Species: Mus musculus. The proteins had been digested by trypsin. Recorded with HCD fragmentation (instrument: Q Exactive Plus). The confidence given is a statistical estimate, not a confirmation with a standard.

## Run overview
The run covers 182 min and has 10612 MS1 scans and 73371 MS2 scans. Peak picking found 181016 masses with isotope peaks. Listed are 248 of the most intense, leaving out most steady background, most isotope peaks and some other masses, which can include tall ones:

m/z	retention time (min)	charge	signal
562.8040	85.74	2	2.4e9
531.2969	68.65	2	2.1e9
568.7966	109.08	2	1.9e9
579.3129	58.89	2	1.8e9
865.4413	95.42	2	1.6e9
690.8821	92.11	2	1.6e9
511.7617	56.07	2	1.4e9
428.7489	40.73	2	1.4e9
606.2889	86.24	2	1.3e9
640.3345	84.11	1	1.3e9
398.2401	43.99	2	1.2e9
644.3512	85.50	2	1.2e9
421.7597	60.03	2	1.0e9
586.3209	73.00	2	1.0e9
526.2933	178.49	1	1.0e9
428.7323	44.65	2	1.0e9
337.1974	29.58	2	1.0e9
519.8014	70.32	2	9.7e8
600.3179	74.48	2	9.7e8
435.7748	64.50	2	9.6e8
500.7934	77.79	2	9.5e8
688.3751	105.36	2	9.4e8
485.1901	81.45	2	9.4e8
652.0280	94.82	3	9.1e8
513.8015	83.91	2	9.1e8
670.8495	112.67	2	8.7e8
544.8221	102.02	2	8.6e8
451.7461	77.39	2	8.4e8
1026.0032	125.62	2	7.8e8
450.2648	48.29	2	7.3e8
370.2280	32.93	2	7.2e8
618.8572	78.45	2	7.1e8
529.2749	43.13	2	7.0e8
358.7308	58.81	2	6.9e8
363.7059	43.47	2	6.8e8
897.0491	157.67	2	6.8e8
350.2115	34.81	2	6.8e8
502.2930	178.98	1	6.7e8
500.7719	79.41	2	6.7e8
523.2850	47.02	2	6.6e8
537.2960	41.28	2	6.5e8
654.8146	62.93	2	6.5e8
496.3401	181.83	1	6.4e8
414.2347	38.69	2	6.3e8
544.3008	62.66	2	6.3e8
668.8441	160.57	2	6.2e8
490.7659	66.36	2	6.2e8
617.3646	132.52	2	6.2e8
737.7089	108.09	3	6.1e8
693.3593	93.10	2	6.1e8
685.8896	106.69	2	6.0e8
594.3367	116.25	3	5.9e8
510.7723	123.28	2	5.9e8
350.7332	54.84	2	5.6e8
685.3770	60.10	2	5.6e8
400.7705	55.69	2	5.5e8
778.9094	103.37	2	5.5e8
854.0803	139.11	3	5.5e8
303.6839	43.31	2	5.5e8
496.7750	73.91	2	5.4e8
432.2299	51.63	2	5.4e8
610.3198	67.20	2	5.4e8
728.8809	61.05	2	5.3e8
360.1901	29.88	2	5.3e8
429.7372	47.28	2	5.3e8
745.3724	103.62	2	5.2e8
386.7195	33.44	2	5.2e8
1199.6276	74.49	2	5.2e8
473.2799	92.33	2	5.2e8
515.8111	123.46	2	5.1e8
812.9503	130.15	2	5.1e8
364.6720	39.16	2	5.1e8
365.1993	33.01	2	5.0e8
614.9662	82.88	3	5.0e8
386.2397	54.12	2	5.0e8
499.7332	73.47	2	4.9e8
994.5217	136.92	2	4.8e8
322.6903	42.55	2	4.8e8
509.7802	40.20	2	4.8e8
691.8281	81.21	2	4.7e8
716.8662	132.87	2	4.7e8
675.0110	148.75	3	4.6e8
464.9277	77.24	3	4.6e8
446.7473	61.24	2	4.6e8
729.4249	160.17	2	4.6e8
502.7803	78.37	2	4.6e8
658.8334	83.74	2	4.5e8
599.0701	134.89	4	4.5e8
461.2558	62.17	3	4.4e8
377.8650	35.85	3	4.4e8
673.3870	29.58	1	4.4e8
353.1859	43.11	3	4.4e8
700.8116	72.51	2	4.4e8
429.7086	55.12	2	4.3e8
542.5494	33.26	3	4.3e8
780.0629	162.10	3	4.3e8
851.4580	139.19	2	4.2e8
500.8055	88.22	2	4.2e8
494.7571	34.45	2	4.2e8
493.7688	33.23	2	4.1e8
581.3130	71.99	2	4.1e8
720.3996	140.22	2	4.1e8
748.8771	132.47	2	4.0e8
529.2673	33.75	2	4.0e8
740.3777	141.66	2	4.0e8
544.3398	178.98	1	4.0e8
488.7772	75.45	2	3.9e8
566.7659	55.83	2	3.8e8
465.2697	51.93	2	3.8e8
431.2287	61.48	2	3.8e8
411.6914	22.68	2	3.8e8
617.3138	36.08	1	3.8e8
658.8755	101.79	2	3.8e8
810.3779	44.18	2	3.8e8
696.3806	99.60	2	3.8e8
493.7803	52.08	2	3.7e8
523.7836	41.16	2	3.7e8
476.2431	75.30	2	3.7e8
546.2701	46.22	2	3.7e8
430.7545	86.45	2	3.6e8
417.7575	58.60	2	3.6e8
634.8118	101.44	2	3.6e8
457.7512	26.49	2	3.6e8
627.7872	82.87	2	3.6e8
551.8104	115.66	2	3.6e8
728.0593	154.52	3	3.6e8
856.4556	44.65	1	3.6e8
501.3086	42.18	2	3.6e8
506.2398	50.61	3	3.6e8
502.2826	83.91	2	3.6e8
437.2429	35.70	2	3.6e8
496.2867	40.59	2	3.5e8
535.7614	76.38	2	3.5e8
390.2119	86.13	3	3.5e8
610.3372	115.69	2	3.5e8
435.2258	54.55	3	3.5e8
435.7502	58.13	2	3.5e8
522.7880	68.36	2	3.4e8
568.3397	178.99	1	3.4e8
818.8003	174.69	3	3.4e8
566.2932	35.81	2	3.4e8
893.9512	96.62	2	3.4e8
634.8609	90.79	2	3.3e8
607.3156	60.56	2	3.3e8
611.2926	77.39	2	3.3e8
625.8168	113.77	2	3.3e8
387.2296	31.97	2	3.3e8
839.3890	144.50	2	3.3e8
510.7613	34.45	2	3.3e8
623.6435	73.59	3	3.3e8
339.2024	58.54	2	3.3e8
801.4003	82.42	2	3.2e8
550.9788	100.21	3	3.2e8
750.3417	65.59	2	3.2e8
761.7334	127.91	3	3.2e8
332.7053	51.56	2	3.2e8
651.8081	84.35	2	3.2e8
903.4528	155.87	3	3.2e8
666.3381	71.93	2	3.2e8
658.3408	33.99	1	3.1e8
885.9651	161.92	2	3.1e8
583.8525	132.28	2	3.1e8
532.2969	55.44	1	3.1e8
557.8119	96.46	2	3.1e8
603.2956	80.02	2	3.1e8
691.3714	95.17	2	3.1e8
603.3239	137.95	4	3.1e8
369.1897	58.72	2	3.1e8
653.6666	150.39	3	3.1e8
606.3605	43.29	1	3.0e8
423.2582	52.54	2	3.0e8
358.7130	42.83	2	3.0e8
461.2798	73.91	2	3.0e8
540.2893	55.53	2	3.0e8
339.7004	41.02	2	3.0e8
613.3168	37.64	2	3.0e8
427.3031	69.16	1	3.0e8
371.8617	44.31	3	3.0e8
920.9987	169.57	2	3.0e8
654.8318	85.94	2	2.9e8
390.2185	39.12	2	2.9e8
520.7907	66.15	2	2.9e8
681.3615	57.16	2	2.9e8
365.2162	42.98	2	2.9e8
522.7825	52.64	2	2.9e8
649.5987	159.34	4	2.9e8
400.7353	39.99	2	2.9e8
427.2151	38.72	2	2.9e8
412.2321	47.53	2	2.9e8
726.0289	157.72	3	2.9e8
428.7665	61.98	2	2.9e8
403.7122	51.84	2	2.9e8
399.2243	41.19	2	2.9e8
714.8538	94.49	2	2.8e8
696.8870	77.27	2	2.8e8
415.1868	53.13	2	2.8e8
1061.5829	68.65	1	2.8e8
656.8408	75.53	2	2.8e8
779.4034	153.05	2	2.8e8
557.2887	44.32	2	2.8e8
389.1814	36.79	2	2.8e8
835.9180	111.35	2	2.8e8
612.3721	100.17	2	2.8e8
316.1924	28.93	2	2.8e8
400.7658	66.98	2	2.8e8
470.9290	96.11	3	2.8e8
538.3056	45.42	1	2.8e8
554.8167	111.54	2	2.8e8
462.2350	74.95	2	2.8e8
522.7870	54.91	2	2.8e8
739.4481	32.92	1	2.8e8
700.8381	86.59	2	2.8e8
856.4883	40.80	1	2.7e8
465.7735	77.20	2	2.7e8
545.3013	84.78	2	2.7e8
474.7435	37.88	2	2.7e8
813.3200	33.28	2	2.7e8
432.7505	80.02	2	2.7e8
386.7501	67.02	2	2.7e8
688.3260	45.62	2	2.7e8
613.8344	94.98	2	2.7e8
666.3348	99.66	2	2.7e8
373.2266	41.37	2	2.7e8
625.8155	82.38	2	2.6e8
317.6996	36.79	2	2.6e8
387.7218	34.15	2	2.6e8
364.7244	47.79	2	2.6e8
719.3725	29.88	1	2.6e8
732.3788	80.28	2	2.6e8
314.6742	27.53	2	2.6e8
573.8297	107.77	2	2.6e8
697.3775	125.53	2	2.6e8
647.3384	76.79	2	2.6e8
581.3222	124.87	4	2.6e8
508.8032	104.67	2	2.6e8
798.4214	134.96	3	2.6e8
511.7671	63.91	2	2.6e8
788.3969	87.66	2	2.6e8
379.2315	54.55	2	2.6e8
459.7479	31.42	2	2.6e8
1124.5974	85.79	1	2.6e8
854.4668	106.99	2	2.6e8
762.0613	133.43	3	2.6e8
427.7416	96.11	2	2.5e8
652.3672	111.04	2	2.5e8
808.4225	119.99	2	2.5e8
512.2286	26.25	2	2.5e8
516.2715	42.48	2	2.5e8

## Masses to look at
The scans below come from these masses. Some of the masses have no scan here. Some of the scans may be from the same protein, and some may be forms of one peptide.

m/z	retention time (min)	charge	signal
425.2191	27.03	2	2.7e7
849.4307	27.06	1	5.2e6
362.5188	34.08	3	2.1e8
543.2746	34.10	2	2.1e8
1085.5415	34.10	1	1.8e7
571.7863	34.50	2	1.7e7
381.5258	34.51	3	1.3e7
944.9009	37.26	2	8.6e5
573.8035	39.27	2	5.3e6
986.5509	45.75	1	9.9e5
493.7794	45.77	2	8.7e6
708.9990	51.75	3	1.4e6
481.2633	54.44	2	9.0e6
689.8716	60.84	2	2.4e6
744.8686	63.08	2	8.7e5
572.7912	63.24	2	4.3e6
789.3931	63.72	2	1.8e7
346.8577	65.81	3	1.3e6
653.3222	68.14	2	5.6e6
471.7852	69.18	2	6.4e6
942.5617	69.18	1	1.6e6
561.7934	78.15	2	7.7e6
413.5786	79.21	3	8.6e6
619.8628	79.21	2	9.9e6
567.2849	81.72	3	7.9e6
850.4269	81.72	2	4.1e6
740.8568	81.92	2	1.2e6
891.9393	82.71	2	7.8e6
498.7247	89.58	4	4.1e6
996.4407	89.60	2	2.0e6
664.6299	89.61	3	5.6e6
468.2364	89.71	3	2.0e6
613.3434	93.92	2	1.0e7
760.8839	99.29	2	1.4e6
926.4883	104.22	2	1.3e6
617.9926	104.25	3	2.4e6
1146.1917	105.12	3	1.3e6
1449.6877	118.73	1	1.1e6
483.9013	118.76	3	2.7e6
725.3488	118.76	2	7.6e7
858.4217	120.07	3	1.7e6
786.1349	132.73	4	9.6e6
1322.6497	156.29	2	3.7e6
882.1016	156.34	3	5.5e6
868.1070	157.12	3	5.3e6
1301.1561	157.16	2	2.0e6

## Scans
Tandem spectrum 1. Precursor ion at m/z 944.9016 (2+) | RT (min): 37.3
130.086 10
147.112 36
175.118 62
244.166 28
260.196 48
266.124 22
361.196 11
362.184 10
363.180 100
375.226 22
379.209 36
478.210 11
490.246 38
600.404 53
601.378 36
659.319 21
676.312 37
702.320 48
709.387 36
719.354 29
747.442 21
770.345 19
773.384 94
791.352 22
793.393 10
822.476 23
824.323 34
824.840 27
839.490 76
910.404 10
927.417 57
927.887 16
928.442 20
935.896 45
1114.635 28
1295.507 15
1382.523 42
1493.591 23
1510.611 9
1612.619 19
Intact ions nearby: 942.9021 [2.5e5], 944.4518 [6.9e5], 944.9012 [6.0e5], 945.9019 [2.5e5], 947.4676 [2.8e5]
Peak labels: y1 147.112, y2 260.196, y3 375.226, y4 490.246, y6 676.312, y7 791.352, y11 1295.507, y12 1382.523, y13 1510.611, y14^2 824.323, b3 379.209, y1-17 130.086, y13-17 1493.591, b3-18 361.196, b3-17 362.184, precursor-18^2 935.896
Candidates, best first:
1. QLHQSC(cam)QTDDGEDDLK (confidence 0.99)

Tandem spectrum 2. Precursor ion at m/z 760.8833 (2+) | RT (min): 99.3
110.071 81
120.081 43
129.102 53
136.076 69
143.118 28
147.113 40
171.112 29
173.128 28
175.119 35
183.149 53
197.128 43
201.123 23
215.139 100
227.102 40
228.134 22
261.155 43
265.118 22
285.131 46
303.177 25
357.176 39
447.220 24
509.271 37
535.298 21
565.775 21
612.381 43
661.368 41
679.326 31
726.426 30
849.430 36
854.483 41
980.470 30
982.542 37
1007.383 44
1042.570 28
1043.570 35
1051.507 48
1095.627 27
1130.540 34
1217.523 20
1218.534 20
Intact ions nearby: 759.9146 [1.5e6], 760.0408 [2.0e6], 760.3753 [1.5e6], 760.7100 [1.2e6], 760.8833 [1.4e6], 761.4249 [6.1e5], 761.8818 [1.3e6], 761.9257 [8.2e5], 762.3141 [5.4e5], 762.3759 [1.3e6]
Peak labels: y1 147.113, y7 679.326, y9 849.430, y10 980.470, y11 1051.507, b4 357.176, y1-18 129.102
Candidates, best first:
1. ADIGIAMGISGSDVSK (confidence 0.90)

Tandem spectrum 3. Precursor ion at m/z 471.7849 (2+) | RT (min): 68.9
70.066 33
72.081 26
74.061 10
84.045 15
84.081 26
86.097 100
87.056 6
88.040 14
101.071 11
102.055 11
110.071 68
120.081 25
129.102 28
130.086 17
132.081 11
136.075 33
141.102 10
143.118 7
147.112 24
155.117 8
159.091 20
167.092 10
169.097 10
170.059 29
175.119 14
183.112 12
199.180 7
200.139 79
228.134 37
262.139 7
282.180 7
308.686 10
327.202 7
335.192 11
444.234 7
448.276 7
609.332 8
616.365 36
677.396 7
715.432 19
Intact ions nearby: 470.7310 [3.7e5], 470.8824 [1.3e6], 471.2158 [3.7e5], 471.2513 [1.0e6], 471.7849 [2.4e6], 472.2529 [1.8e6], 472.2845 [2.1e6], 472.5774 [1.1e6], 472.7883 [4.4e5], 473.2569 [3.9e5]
Peak labels: y1 147.112, y3 335.192, y4 448.276, y6 616.365, y6^2 308.686, y7 715.432, b2 228.134, b3 327.202, y1-18 129.102, y1-17 130.086, a1 87.056, a2 200.139, PA-28 internal 141.102, PA internal 169.097, PAL internal 282.180, imm P 70.066, imm V 72.081, imm T 74.061, imm K-17 84.081, imm L/I 86.097
Candidates, best first:
1. NIVPALTSK (confidence 0.99)

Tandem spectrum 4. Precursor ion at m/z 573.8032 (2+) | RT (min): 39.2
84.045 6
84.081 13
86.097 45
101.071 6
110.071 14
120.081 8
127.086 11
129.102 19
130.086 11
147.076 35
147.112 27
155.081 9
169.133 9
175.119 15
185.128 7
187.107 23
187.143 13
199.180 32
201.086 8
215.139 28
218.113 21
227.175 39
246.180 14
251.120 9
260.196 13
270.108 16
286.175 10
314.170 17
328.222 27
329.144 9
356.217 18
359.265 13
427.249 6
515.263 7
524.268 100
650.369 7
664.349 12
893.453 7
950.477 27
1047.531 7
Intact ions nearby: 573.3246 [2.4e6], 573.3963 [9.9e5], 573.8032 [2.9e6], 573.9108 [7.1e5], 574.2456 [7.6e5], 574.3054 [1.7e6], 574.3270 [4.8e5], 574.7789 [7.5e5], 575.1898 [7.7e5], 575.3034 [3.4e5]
Peak labels: y1 147.112, y2 260.196, y6 650.369, y8 893.453, y9 950.477, y10 1047.531, y10^2 524.268, y1-18 129.102, y1-17 130.086, y10-18^2 515.263, a2 169.133, PGN(deam) internal 270.108, imm Q-17 84.045, imm K-17 84.081, imm L/I 86.097, imm Q 101.071
Candidates, best first:
1. VPGN(deam)QTSTTLK (confidence 0.60)
2. VPGNQ(deam)TSTTLK (confidence 0.40)
Localization is not certain.

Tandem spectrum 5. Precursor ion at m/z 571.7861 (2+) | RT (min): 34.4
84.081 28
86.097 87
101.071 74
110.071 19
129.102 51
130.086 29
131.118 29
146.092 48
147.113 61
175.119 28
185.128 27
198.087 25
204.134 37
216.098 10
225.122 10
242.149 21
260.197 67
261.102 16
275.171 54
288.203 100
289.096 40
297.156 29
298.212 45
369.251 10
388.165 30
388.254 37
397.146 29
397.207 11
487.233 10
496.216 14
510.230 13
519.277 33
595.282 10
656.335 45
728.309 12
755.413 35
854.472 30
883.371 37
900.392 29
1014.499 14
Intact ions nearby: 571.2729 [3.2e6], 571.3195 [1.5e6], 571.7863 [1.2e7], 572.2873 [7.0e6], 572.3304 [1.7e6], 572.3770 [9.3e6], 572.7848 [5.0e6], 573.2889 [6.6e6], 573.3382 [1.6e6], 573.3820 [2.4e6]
Peak labels: y1 147.113, y2 260.197, y5 519.277, y6 656.335, y8 854.472, y9 1014.499, b2 289.096, b3 388.165, b4 487.233, b8 883.371, y1-18 129.102, y1-17 130.086, a1 101.071, a2 261.102, HGSD internal 397.146, imm K-17 84.081, imm L/I 86.097, imm H 110.071
Candidates, best first:
1. (cam)-AC(cam)VVHGSDLK (confidence 0.85)
2. something else (confidence 0.15)

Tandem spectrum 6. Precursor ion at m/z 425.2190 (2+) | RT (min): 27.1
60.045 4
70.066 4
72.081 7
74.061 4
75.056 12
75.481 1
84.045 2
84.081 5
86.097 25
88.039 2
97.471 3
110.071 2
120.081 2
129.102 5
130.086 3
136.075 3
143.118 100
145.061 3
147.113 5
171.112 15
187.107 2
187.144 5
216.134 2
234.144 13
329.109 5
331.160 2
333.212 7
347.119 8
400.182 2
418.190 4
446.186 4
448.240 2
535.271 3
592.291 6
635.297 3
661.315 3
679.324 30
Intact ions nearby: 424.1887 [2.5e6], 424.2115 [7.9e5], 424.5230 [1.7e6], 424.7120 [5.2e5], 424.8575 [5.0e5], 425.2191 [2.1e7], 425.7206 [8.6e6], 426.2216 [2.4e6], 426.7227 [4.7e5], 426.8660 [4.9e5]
Peak labels: y1 147.113, y2 234.144, y3 333.212, y4 448.240, y5 535.271, y6 592.291, y7 679.324, b2 171.112, y1-18 129.102, y1-17 130.086, y2-18 216.134, y7-18 661.315, y7-18^2 331.160, a2 143.118, SG internal 145.061, VS internal 187.107, SGSD internal 347.119, imm S 60.045, imm V 72.081, imm K-17 84.081, imm L/I 86.097, imm D 88.039
Candidates, best first:
1. GISGSDVSK (confidence 0.99)

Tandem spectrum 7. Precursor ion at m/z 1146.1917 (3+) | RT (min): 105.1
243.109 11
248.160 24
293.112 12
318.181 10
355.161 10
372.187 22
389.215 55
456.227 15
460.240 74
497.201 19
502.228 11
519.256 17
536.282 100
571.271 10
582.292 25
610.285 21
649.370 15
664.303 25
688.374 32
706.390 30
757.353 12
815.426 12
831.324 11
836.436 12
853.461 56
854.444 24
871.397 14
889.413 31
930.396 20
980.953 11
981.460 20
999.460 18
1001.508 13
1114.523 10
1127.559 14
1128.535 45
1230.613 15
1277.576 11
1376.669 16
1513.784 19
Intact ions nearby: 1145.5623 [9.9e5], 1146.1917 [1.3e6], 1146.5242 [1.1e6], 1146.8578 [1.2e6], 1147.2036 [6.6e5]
Peak labels: y2 248.160, y4 460.240, y7 815.426, y8 1001.508, y10 1230.613, b6 664.303, b8 889.413, b10 1114.523, b11 1277.576, b12 1376.669, b15^2 871.397, y5-17 571.271
Candidates, best first:
1. VSPDHQPQPQYVSYN(deam)QSSYTQWNLQPDTK (confidence 0.60)
2. VSPDHQPQPQYVSYNQ(deam)SSYTQWNLQPDTK (confidence 0.20)
3. something else (confidence 0.20)
Localization is not certain.

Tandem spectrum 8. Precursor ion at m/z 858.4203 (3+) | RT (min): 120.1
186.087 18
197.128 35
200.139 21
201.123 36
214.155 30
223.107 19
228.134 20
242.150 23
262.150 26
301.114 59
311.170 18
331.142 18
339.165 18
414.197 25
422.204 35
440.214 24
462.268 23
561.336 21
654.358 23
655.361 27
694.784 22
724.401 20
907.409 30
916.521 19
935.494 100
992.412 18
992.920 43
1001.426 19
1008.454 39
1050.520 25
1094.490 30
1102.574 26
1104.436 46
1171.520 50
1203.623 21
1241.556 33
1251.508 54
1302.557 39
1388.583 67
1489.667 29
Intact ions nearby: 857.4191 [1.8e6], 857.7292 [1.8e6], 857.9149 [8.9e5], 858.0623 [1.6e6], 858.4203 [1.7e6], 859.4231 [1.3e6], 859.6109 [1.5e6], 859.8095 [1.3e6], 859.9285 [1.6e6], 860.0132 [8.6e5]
Peak labels: y2 262.150, y4 462.268, y5 561.336, y6 724.401, y8 935.494, y9 1050.520
Candidates, best first:
1. TDLNHENLKGGDDLDPNYVLSSR with an M+1 precursor (confidence 0.90)

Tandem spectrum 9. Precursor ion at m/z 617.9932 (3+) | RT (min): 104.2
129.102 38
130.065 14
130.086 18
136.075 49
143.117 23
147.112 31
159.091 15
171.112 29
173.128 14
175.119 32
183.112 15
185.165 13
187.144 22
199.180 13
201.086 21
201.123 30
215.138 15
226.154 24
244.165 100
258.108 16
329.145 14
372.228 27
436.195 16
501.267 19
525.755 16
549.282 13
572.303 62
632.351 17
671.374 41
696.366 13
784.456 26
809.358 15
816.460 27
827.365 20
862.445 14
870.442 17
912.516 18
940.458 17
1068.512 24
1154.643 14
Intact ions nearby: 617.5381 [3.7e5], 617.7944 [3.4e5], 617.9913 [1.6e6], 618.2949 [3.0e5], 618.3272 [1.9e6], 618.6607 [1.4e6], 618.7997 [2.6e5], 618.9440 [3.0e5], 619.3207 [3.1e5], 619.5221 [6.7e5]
Peak labels: y1 147.112, y2 244.165, y4 372.228, y5 501.267, y6 572.303, y7 671.374, y8 784.456, y9 912.516, y11 1154.643, b2 171.112, b8 827.365, b9 940.458, b10 1068.512, y1-18 129.102, y1-17 130.086, y2-18 226.154, b8-18 809.358, b10-18^2 525.755, a2 143.117, AE internal 201.086, AEG internal 258.108, AEGA internal 329.145
Candidates, best first:
1. LGTAMSHEIQLVAEGAPK (confidence 0.99)

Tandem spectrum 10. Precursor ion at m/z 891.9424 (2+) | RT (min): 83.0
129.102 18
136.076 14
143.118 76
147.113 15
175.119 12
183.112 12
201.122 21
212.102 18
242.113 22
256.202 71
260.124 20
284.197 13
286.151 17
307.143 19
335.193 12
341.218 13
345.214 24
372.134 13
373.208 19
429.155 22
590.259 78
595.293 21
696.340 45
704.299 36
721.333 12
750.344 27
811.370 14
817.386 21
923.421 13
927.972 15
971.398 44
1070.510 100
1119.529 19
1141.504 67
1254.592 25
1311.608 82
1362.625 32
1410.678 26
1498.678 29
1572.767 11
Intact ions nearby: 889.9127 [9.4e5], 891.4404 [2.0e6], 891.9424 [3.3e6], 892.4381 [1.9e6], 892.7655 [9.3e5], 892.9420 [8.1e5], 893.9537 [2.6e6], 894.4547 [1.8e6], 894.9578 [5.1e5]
Peak labels: y1 175.119, y10 1119.529, y12 1362.625, y13^2 750.344, b3 284.197, a2 143.118, a3 256.202
Candidates, best first:
1. GLLHGWSQSSTEEVPR (confidence 0.90)

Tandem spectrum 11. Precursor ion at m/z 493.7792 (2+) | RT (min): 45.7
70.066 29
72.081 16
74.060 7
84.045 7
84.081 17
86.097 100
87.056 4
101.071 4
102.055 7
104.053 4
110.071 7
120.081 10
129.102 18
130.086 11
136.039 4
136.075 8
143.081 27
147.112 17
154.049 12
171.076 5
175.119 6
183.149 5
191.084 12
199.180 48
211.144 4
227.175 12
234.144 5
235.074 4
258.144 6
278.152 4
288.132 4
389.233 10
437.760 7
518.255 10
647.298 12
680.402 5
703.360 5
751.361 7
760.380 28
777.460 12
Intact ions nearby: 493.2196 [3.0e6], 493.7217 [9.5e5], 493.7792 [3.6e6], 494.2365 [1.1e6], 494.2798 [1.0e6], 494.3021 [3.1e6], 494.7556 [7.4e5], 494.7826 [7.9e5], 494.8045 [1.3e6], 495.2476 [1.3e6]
Peak labels: y1 147.112, y4 518.255, y5 647.298, y6 760.380, b2 227.175, y1-18 129.102, y1-17 130.086, y2-18 258.144, a2 199.180, imm E-18 84.045, imm K-17 84.081, imm L/I 86.097, imm N 87.056, imm Q 101.071, imm E 102.055
Candidates, best first:
1. LIIENQEK (confidence 0.98)

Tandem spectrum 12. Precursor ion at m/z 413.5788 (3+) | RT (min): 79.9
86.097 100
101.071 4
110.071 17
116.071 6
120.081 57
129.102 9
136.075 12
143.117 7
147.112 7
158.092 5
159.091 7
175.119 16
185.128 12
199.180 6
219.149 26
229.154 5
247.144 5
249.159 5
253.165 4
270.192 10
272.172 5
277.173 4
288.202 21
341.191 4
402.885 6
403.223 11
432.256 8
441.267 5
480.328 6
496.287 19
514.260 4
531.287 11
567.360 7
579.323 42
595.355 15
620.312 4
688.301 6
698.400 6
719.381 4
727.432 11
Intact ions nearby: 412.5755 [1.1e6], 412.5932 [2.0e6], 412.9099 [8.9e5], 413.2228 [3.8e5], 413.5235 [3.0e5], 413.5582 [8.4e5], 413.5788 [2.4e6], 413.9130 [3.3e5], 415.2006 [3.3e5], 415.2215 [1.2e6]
Peak labels: y1 175.119, y2 288.202, y4 531.287, b2 270.192, b4 496.287, b5 595.355, y1-17 158.092, y4-17 514.260, b2-17 253.165, a5 567.360, imm L/I 86.097, imm Q 101.071
Candidates, best first:
1. LRPEVLQDLR (confidence 0.99)

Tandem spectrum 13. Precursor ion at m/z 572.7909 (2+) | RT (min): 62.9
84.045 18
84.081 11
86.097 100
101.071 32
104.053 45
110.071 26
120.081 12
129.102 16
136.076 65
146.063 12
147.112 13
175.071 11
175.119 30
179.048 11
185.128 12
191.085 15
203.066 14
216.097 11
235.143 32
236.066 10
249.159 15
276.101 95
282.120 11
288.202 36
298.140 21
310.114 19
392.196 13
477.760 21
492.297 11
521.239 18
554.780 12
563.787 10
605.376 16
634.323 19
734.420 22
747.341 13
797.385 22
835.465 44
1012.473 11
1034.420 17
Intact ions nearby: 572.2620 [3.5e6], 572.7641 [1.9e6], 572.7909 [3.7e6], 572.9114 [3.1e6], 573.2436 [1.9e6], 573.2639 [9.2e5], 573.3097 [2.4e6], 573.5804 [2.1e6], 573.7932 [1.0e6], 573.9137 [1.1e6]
Peak labels: y1 175.119, y4 492.297, y5 605.376, y6 734.420, y7 835.465, b2 310.114, a2 282.120, precursor-18^2 563.787, imm E-18 84.045, imm L/I 86.097, imm H 110.071, imm F 120.081
Candidates, best first:
1. DH(cam)TEIVFAR (confidence 0.60)
2. (cam)-DHTEIVFAR (confidence 0.10)
3. something else (confidence 0.30)
Localization is not certain.

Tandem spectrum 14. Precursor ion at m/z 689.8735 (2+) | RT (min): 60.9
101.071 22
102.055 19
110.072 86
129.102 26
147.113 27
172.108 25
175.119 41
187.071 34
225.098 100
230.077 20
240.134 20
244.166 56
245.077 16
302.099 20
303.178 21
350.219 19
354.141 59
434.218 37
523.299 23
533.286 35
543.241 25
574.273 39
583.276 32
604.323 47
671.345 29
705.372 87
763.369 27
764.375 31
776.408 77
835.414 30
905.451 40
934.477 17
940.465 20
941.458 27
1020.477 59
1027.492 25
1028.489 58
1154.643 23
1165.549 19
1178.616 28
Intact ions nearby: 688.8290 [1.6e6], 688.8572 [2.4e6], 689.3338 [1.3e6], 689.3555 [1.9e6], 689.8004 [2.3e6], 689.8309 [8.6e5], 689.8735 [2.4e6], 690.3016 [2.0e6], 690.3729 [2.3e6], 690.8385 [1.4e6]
Peak labels: y1 147.113, y2 244.166, y11 1154.643, b2 225.098, b3 354.141, y1-18 129.102, imm Q 101.071, imm E 102.055, imm H 110.072
Candidates, best first:
1. SHEIQLVAEGAPK (confidence 0.25)
2. something else (confidence 0.75)

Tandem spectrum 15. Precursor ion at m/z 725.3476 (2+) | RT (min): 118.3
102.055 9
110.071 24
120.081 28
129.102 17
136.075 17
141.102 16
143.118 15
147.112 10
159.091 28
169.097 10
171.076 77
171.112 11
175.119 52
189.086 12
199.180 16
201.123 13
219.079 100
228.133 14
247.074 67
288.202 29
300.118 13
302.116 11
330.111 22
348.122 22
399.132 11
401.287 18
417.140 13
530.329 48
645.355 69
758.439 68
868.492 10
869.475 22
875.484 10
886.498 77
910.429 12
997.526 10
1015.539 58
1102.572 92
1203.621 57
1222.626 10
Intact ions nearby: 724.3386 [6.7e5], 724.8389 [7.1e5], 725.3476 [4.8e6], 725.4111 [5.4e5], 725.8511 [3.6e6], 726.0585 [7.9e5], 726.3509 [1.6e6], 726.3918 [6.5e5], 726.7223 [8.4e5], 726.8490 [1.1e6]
Peak labels: y1 175.119, y2 288.202, y3 401.287, y4 530.329, y5 645.355, y6 758.439, y7 886.498, y8 1015.539, y9 1102.572, y10 1203.621, b2 247.074, b3 348.122, y7-18 868.492, y7-17 869.475, y8-18 997.526, b3-18 330.111, b4-18 417.140, a2 219.079, TS-18 internal 171.076, TS internal 189.086, imm E 102.055
Candidates, best first:
1. DMTSEQLDEILR (confidence 0.99)

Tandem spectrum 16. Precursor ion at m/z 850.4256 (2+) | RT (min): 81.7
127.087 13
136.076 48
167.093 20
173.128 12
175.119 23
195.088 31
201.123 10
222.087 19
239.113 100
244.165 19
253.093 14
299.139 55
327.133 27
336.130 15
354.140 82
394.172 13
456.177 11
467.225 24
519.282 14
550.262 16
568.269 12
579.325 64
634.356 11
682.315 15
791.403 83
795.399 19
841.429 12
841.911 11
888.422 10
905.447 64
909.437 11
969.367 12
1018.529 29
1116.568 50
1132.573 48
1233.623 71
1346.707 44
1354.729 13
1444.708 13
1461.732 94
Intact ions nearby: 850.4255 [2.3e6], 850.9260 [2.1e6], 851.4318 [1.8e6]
Peak labels: y1 175.119, y4 579.325, y6 791.403, y7 905.447, y8 1018.529, y9 1132.573, y10 1233.623, y11 1346.707, y12 1461.732, b2 239.113, b3 354.140, b4 467.225, b5 568.269, b6 682.315, b7 795.399, b8 909.437, y7-17 888.422, y12-17 1444.708, b3-18 336.130, b5-18 550.262, precursor-17^2 841.911, HN(deam) internal 253.093, imm Y 136.076
Candidates, best first:
1. THN(deam)LTNLNPDLQYR (confidence 0.99)

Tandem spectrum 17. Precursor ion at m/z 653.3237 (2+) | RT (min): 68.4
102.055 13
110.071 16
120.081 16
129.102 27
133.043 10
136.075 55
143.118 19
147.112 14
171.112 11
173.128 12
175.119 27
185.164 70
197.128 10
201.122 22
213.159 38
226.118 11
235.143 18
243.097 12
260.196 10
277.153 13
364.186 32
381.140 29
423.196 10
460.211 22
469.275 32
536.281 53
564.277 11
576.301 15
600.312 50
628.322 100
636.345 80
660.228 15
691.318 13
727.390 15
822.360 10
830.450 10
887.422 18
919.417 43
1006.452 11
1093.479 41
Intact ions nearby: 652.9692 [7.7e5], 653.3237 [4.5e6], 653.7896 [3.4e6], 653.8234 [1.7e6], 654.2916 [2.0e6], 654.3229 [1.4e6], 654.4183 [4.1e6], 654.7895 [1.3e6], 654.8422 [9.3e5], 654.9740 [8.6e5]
Peak labels: y1 147.112, y2 260.196, y5 576.301, y6 691.318, y7 822.360, y8 919.417, y8^2 460.211, y9 1006.452, y10 1093.479, b2 213.159, y1-18 129.102, a2 185.164, PMDSND internal 660.228
Candidates, best first:
1. VLSSPMDSNDLK (confidence 0.99)

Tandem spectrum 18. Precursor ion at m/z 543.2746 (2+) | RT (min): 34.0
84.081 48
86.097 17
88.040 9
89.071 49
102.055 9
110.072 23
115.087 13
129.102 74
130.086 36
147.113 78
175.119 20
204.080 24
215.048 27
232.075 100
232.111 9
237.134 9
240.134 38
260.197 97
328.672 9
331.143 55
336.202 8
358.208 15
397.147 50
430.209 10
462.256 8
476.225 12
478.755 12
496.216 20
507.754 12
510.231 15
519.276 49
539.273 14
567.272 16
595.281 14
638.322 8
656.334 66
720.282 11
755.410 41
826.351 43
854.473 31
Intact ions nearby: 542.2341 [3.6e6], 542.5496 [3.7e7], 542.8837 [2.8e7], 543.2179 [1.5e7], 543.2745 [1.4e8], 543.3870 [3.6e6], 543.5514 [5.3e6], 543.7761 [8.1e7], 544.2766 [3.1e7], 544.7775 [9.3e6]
Relative to scan 5, the neutral mass is about 57.02 Da lighter. Recurring here: scan 5's y1, y2, y5, y6 and y8. Moved by the same mass: that scan's b2 to 232.075, b3 to 331.143, b4 to 430.209, b8 to 826.351.
Peak labels: y1 147.113, y2 260.197, y4 462.256, y5 519.276, y6 656.334, y6^2 328.672, y7 755.410, y8 854.473, y9^2 507.754, b2 232.075, b3 331.143, b4 430.209, b5 567.272, b8 826.351, y1-18 129.102, y1-17 130.086, y6-18 638.322, a2 204.080, a5 539.273, VH internal 237.134, VVH internal 336.202, HGSD internal 397.147, imm K-17 84.081, imm L/I 86.097, imm D 88.040, imm H 110.072
Candidates, best first:
1. AC(cam)VVHGSDLK (confidence 0.99)

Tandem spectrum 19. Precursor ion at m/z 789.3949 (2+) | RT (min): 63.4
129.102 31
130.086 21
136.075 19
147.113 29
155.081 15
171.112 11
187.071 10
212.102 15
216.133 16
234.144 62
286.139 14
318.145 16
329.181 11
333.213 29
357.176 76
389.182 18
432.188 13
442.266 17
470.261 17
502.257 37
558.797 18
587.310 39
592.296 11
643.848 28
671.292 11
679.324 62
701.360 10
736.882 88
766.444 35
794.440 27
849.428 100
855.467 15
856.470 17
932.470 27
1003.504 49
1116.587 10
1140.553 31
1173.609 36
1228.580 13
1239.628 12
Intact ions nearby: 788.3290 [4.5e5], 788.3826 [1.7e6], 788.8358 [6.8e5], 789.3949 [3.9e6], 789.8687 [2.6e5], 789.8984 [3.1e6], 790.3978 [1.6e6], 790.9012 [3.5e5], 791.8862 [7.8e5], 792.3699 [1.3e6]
Peak labels: -
Candidates, best first: no reliable match

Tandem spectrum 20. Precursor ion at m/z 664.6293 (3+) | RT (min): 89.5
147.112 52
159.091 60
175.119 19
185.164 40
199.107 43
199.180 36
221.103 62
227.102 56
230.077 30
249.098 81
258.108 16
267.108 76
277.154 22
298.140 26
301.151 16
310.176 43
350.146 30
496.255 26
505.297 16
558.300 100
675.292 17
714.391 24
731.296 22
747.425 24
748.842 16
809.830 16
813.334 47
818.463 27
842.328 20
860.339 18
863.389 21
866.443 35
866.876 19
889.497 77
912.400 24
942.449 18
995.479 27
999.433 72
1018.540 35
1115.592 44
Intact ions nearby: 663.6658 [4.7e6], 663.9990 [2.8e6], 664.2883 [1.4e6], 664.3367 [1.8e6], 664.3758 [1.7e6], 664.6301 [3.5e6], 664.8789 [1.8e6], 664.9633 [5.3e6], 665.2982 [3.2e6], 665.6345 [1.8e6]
Peak labels: y1 147.112, y2 310.176, y3 496.255, y6 866.443, y7 995.479, y13^2 863.389, b2 267.108, b7 860.339, b2-18 249.098, b3-18 350.146, b7-18 842.328, b11-18^2 675.292, imm W 159.091
Candidates, best first:
1. EHTEFTDHELQEWYK (confidence 0.98)
Likely interfering peptide: GGDVSVC(cam)EWYR [z=2] - y1 175.119, b3 230.077, y5 813.334, y6 912.400, y7 999.433

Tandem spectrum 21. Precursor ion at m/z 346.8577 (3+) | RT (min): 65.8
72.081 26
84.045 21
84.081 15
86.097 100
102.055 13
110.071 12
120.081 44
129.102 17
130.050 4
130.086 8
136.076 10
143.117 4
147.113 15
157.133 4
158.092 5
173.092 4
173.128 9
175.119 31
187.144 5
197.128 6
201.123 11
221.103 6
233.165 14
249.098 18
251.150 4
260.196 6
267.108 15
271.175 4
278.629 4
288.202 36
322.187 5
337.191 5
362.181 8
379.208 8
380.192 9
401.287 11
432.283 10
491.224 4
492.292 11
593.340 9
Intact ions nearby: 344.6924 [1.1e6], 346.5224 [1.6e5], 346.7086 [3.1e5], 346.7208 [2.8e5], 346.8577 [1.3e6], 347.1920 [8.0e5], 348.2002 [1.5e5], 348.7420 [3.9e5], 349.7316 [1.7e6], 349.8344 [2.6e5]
Peak labels: y1 175.119, y2 288.202, y3 401.287, b2 267.108, b3 380.192, y1-17 158.092, y2-17 271.175, b2-18 249.098, b3-18 362.181, b4-18 491.224, a1 102.055, HI internal 251.150, imm E-18 84.045, imm L/I 86.097, imm H 110.071
Candidates, best first:
1. EHIEELLR (confidence 0.99)

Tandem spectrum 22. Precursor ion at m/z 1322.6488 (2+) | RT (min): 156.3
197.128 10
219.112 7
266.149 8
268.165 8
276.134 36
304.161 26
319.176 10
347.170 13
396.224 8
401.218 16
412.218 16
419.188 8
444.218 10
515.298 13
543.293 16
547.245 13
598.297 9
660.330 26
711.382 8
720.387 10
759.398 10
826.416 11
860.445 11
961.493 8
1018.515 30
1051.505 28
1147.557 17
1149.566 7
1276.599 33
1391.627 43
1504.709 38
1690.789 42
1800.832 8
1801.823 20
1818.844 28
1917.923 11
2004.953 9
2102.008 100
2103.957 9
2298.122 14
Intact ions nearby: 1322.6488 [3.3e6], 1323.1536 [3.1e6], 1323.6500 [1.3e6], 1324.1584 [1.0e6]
Peak labels: y2 304.161, y3 419.188, y4 547.245, y5 660.330, y6 759.398, y7 860.445, y8 961.493, y9 1018.515, y10 1147.557, y11 1276.599, y12 1391.627, y13 1504.709, y14 1690.789, y15 1818.844, y16 1917.923, y17 2004.953, y18 2102.008, y18^2 1051.505, y20 2298.122, y20^2 1149.566, b2 219.112, b3 276.134, b4 347.170, b5 444.218, b6 543.293, y15-18 1800.832, y15-17 1801.823, a4 319.176, a6 515.298, PV internal 197.128, APV internal 268.165, PSVQ internal 412.218, PSVQW internal 598.297, PSVQWL internal 711.382
Candidates, best first:
1. AFGAPVPSVQWLDEEGTTVLQDER (confidence 0.99)

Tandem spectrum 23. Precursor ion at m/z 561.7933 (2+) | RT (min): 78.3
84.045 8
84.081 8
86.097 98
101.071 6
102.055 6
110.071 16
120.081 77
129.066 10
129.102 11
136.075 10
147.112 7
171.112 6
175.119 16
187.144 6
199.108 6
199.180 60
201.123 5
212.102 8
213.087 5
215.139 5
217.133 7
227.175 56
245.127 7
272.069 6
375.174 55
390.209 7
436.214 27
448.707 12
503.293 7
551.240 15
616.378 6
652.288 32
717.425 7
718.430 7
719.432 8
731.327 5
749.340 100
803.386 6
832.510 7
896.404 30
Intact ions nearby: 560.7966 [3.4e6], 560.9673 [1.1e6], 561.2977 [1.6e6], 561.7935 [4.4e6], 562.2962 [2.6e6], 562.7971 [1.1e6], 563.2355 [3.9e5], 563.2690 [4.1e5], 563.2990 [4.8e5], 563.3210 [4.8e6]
Peak labels: y1 175.119, y4 436.214, y5 551.240, y6 652.288, y7 749.340, y7^2 375.174, y8 896.404, y8^2 448.707, b2 227.175, y2-17 245.127, y7-18 731.327, a2 199.180, PT-28 internal 171.112, PT internal 199.108, imm L/I 86.097, imm F 120.081
Candidates, best first:
1. LLFPTN(deam)SSSR (confidence 0.99)

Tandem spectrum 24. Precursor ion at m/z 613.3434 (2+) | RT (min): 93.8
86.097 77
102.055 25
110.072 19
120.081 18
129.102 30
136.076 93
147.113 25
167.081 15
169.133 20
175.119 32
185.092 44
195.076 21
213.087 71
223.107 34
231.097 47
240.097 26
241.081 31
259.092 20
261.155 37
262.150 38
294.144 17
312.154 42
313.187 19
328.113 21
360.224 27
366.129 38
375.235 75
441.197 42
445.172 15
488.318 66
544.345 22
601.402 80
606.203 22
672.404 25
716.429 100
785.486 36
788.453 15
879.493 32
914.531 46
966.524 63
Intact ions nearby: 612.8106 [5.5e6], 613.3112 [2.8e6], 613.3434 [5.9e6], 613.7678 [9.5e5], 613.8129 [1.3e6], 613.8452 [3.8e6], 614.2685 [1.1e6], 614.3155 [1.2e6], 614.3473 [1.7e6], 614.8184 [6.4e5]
Peak labels: y1 147.113, y2 261.155, y3 360.224, y5 544.345, y6 672.404, y7 785.486, y8 914.531, b2 213.087, b3 312.154, b4 441.197, y1-18 129.102, b2-18 195.076, b3-18 294.144, a2 185.092, IQA internal 313.187, imm L/I 86.097, imm E 102.055
Candidates, best first:
1. DPVEIQALVNK (confidence 0.99)
Likely interfering peptide: EESYDLILSR [z=2] - y1 175.119, b2 259.092, y2 262.150, y3 375.235, y4 488.318, y5 601.402, y6 716.429, y7 879.493, y8 966.524

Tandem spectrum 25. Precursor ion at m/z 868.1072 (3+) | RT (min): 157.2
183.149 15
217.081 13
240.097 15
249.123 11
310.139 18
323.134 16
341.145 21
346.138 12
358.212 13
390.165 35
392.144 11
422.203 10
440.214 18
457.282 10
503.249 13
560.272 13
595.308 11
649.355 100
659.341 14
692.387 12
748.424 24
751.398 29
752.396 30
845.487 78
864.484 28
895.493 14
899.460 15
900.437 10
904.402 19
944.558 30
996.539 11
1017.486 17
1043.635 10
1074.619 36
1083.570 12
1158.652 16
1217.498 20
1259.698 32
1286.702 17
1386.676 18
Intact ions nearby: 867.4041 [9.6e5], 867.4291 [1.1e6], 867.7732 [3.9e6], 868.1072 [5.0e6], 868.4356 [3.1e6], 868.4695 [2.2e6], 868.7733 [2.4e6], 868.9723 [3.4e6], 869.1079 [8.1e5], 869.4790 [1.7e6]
Peak labels: y5 649.355, y6 748.424, y7 895.493, y8 996.539, y9 1083.570, y12 1386.676, b8 904.402, b9 1017.486, b2-18 240.097, b3-18 341.145, b4-18 440.214, PFL internal 358.212, PYE internal 390.165, PFLV internal 457.282, PYEI internal 503.249
Candidates, best first:
1. EQTVSDPFLVVSN(deam)TSTFVPYEIK with an M+1 precursor (confidence 0.90)

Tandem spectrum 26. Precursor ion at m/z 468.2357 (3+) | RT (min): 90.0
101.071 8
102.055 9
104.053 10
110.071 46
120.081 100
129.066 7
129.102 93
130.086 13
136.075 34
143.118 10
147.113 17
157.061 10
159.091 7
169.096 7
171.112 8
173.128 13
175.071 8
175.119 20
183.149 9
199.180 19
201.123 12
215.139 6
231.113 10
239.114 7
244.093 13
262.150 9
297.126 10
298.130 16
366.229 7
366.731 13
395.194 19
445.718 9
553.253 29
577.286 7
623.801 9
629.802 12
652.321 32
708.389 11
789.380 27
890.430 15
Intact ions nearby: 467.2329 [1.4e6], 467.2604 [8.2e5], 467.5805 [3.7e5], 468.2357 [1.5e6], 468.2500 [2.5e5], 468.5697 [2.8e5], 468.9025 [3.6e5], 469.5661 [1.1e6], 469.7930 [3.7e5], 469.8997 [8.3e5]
Peak labels: y1 175.119, y4 553.253, y5 652.321, y6 789.380, y6^2 395.194, y7 890.430, y7^2 445.718, y11^2 623.801, a1 129.102, GA-28 internal 101.071, GA internal 129.066, LT internal 215.139, TH internal 239.114, GAD internal 244.093, imm H 110.071, imm F 120.081
Candidates, best first:
1. (cam)-VGADLTHVFC(cam)AR (confidence 0.65)
2. something else (confidence 0.35)

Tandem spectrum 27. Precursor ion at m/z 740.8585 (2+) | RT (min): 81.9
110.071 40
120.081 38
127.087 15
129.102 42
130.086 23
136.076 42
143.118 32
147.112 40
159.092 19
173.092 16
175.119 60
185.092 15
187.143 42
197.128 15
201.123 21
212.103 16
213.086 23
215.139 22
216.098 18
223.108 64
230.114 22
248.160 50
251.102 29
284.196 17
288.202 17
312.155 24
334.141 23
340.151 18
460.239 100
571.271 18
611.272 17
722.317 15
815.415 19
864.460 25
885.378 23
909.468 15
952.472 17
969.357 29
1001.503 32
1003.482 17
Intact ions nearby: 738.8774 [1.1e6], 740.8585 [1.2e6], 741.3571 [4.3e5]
Peak labels: y1 147.112, y2 248.160, y4 460.239, y8 1001.503, b2 251.102, y1-18 129.102, y1-17 130.086, y5-17 571.271, b3-18 334.141, a2 223.108, PD-28 internal 185.092, TQ-18 internal 212.103, PD internal 213.086, TQ internal 230.114, imm Y 136.076, imm W 159.092
Candidates, best first:
1. SYTQWNLQPDTK (confidence 0.99)

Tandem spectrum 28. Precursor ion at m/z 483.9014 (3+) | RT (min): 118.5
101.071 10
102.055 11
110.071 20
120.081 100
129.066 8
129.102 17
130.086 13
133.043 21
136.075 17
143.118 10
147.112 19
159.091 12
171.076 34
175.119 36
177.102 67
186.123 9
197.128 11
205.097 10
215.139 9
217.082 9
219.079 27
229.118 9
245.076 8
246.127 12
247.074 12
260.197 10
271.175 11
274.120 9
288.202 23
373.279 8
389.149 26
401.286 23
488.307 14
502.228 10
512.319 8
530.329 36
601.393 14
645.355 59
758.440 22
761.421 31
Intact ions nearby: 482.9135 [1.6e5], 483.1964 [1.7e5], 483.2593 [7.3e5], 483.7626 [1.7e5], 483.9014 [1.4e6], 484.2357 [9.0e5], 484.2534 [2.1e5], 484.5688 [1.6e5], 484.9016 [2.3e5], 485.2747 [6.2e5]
The same neutral mass as scan 15, at another charge and at about the same time. The peaks in common include that scan's b2, y1, y2, y3, y4, y5 and y6.
Peak labels: y1 175.119, y2 288.202, y3 401.286, y4 530.329, y5 645.355, y6 758.440, b2 247.074, y2-17 271.175, y4-18 512.319, a2 219.079, imm Q 101.071, imm E 102.055
Candidates, best first:
1. DMTSEQLDEILR (confidence 0.99)
Likely interfering peptide: GFC(cam)IDILK [z=2] - y1 147.112, b2 205.097, y2 260.197, y3 373.279, y4 488.307, y5 601.393, y6 761.421

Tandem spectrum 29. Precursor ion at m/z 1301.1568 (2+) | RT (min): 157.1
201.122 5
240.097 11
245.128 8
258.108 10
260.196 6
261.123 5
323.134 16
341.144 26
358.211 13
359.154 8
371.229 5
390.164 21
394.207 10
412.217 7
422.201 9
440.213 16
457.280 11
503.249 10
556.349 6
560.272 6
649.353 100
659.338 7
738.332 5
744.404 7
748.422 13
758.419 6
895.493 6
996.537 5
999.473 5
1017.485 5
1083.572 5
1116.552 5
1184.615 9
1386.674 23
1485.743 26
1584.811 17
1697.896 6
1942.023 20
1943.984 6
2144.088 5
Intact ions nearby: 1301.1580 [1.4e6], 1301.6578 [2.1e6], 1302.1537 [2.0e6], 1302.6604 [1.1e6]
Peak labels: y2 260.196, y5 649.353, y6 748.422, y7 895.493, y8 996.537, y9 1083.572, y10 1184.615, y12 1386.674, y13 1485.743, y14 1584.811, y15 1697.896, y17 1942.023, y19 2144.088, b2 258.108, b3 359.154, b9 1017.485, b10 1116.552, y3-18 371.229, b2-18 240.097, b3-18 341.144, b4-18 440.213, b9-18 999.473, TV internal 201.122, PF internal 245.128, PY internal 261.123, PFL internal 358.211, PYE internal 390.164, PFLV internal 457.280, PYEI internal 503.249, PFLVV internal 556.349
Candidates, best first:
1. EQTVSDPFLVVSN(deam)TSTFVPYEIK (confidence 0.98)

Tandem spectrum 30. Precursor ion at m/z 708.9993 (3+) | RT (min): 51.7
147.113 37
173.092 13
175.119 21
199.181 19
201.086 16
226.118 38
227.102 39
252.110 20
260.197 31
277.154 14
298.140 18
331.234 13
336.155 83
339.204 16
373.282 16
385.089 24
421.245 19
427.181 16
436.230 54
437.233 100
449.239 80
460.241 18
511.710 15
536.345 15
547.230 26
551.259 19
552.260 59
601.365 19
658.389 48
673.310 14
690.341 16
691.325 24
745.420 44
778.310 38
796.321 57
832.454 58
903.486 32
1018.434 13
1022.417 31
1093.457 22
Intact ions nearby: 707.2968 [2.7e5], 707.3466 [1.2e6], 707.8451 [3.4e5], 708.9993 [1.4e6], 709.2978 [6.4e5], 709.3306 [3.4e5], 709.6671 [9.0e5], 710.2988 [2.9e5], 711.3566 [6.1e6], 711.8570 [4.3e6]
Peak labels: y1 147.113, y2 260.197, y3 331.234, y7 601.365, y8 658.389, y9 745.420, y10 832.454, y11 903.486, b2 252.110, b8 796.321, b10 1022.417, b10^2 511.710, b11 1093.457, b11^2 547.230, b8-18 778.310, PEA internal 298.140, PEAE internal 427.181
Candidates, best first:
1. NHPGSDTSPEAEASSGGGGVALK (confidence 0.99)

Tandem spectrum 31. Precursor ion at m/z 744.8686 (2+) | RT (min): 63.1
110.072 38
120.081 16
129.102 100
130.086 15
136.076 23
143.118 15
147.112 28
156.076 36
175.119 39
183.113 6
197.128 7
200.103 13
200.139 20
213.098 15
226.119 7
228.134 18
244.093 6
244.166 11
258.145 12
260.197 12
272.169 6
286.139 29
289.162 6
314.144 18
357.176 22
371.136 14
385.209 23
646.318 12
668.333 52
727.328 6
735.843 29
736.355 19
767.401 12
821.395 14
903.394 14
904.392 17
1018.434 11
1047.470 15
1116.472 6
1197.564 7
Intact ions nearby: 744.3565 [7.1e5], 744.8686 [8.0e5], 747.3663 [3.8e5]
Peak labels: y1 156.076, y2 213.098, y3 314.144, y7 668.333, y8 767.401, y12 1197.564, b7 821.395, precursor-17^2 736.355, ASV internal 258.145, imm H 110.072, imm Y 136.076
Candidates, best first:
1. KYSDVEVPASVTGH (confidence 0.90)

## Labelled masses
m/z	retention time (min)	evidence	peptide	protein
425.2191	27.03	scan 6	GISGSDVSK	Atp1a2
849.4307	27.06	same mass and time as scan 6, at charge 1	GISGSDVSK	Atp1a2
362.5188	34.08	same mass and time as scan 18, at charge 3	AC(cam)VVHGSDLK	Atp1a2 (or a close relative)
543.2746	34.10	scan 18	AC(cam)VVHGSDLK	Atp1a2 (or a close relative)
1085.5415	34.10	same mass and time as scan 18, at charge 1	AC(cam)VVHGSDLK	Atp1a2 (or a close relative)
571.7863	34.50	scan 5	(cam)-AC(cam)VVHGSDLK	Atp1a2 (or a close relative)
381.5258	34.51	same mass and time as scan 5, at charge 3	(cam)-AC(cam)VVHGSDLK	Atp1a2 (or a close relative)
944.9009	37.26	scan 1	QLHQSC(cam)QTDDGEDDLK	Cops2
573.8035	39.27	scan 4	VPGN(deam)QTSTTLK (site uncertain)	L1cam
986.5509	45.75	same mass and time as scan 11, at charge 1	LIIENQEK	Lyrm4
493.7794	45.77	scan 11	LIIENQEK	Lyrm4
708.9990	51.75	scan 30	NHPGSDTSPEAEASSGGGGVALK	Slc7a8
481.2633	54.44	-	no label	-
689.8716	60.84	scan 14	SHEIQLVAEGAPK (only a guess)	L1cam, if the peptide is right
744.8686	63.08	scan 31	KYSDVEVPASVTGH	Add1
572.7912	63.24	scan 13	DH(cam)TEIVFAR (uncertain)	Atp1a2, if the peptide is right
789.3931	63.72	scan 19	no label	-
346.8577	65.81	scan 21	EHIEELLR	Cops2
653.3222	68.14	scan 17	VLSSPMDSNDLK	Naxd
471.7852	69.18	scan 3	NIVPALTSK	Naxd
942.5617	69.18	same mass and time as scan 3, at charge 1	NIVPALTSK	Naxd
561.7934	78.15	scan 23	LLFPTN(deam)SSSR	L1cam
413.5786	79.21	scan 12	LRPEVLQDLR	Hpcal1
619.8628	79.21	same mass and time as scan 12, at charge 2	LRPEVLQDLR	Hpcal1
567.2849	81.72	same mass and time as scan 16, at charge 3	THN(deam)LTNLNPDLQYR	L1cam
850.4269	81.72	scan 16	THN(deam)LTNLNPDLQYR	L1cam
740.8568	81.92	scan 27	SYTQWNLQPDTK	L1cam
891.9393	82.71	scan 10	GLLHGWSQSSTEEVPR	Sorbs2
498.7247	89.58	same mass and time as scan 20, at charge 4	EHTEFTDHELQEWYK	Hpcal1
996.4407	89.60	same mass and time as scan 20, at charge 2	EHTEFTDHELQEWYK	Hpcal1
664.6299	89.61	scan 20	EHTEFTDHELQEWYK	Hpcal1
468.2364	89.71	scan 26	(cam)-VGADLTHVFC(cam)AR (uncertain)	Naxd, if the peptide is right
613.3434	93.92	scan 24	DPVEIQALVNK	Lyrm4
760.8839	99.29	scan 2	ADIGIAMGISGSDVSK	Atp1a2
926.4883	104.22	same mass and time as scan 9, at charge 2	LGTAMSHEIQLVAEGAPK	L1cam
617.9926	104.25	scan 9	LGTAMSHEIQLVAEGAPK	L1cam
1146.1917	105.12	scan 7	VSPDHQPQPQYVSYN(deam)QSSYTQWNLQPDTK (uncertain)	L1cam, if the peptide is right
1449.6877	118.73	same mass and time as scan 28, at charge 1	DMTSEQLDEILR	Atp1a2
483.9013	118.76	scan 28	DMTSEQLDEILR	Atp1a2
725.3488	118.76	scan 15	DMTSEQLDEILR	Atp1a2
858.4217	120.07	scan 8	TDLNHENLKGGDDLDPNYVLSSR with an M+1 precursor	-
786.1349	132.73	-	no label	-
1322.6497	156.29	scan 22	AFGAPVPSVQWLDEEGTTVLQDER	L1cam
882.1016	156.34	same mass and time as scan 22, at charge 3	AFGAPVPSVQWLDEEGTTVLQDER	L1cam
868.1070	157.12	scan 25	EQTVSDPFLVVSN(deam)TSTFVPYEIK with an M+1 precursor	a variant or close relative of L1cam
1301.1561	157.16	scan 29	EQTVSDPFLVVSN(deam)TSTFVPYEIK	a variant or close relative of L1cam

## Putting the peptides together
- Scans 1 and 21: 2 peptides of COP9 signalosome complex subunit 2 (Cops2, P61202). These scans cover residues 174-189 and 345-352 of its 443 residues.
- Scans 2, 5, 6, 15, 18 and 28: 4 peptides of Sodium/potassium-transporting ATPase subunit alpha-2 (Atp1a2, Q6PIE5). These scans cover residues 659-680 and 725-740 of its 1020 residues. 1 of the peptides could also come from a close relative. Scan 13 may belong here too.
- Scans 3 and 17: 2 peptides of ATP-dependent (S)-NAD(P)H-hydrate dehydratase (Naxd, Q9CZ42). These scans cover residues 55-63 and 213-224 of its 343 residues. Scan 26 may belong here too.
- Scans 4, 9, 16, 22, 23, 25, 27 and 29: 7 peptides of Neural cell adhesion molecule L1 (L1cam, P11627) or of its close relatives. Scans 7 and 14 may belong here too.
- Scans 11 and 24: 2 peptides of LYR motif-containing protein 4 (Lyrm4, Q8K215). These scans cover residues 48-58 and 81-88 of its 91 residues.
- Scans 12 and 20: 2 peptides of Hippocalcin-like protein 1 (Hpcal1, P62748). These scans cover residues 8-32 of its 193 residues.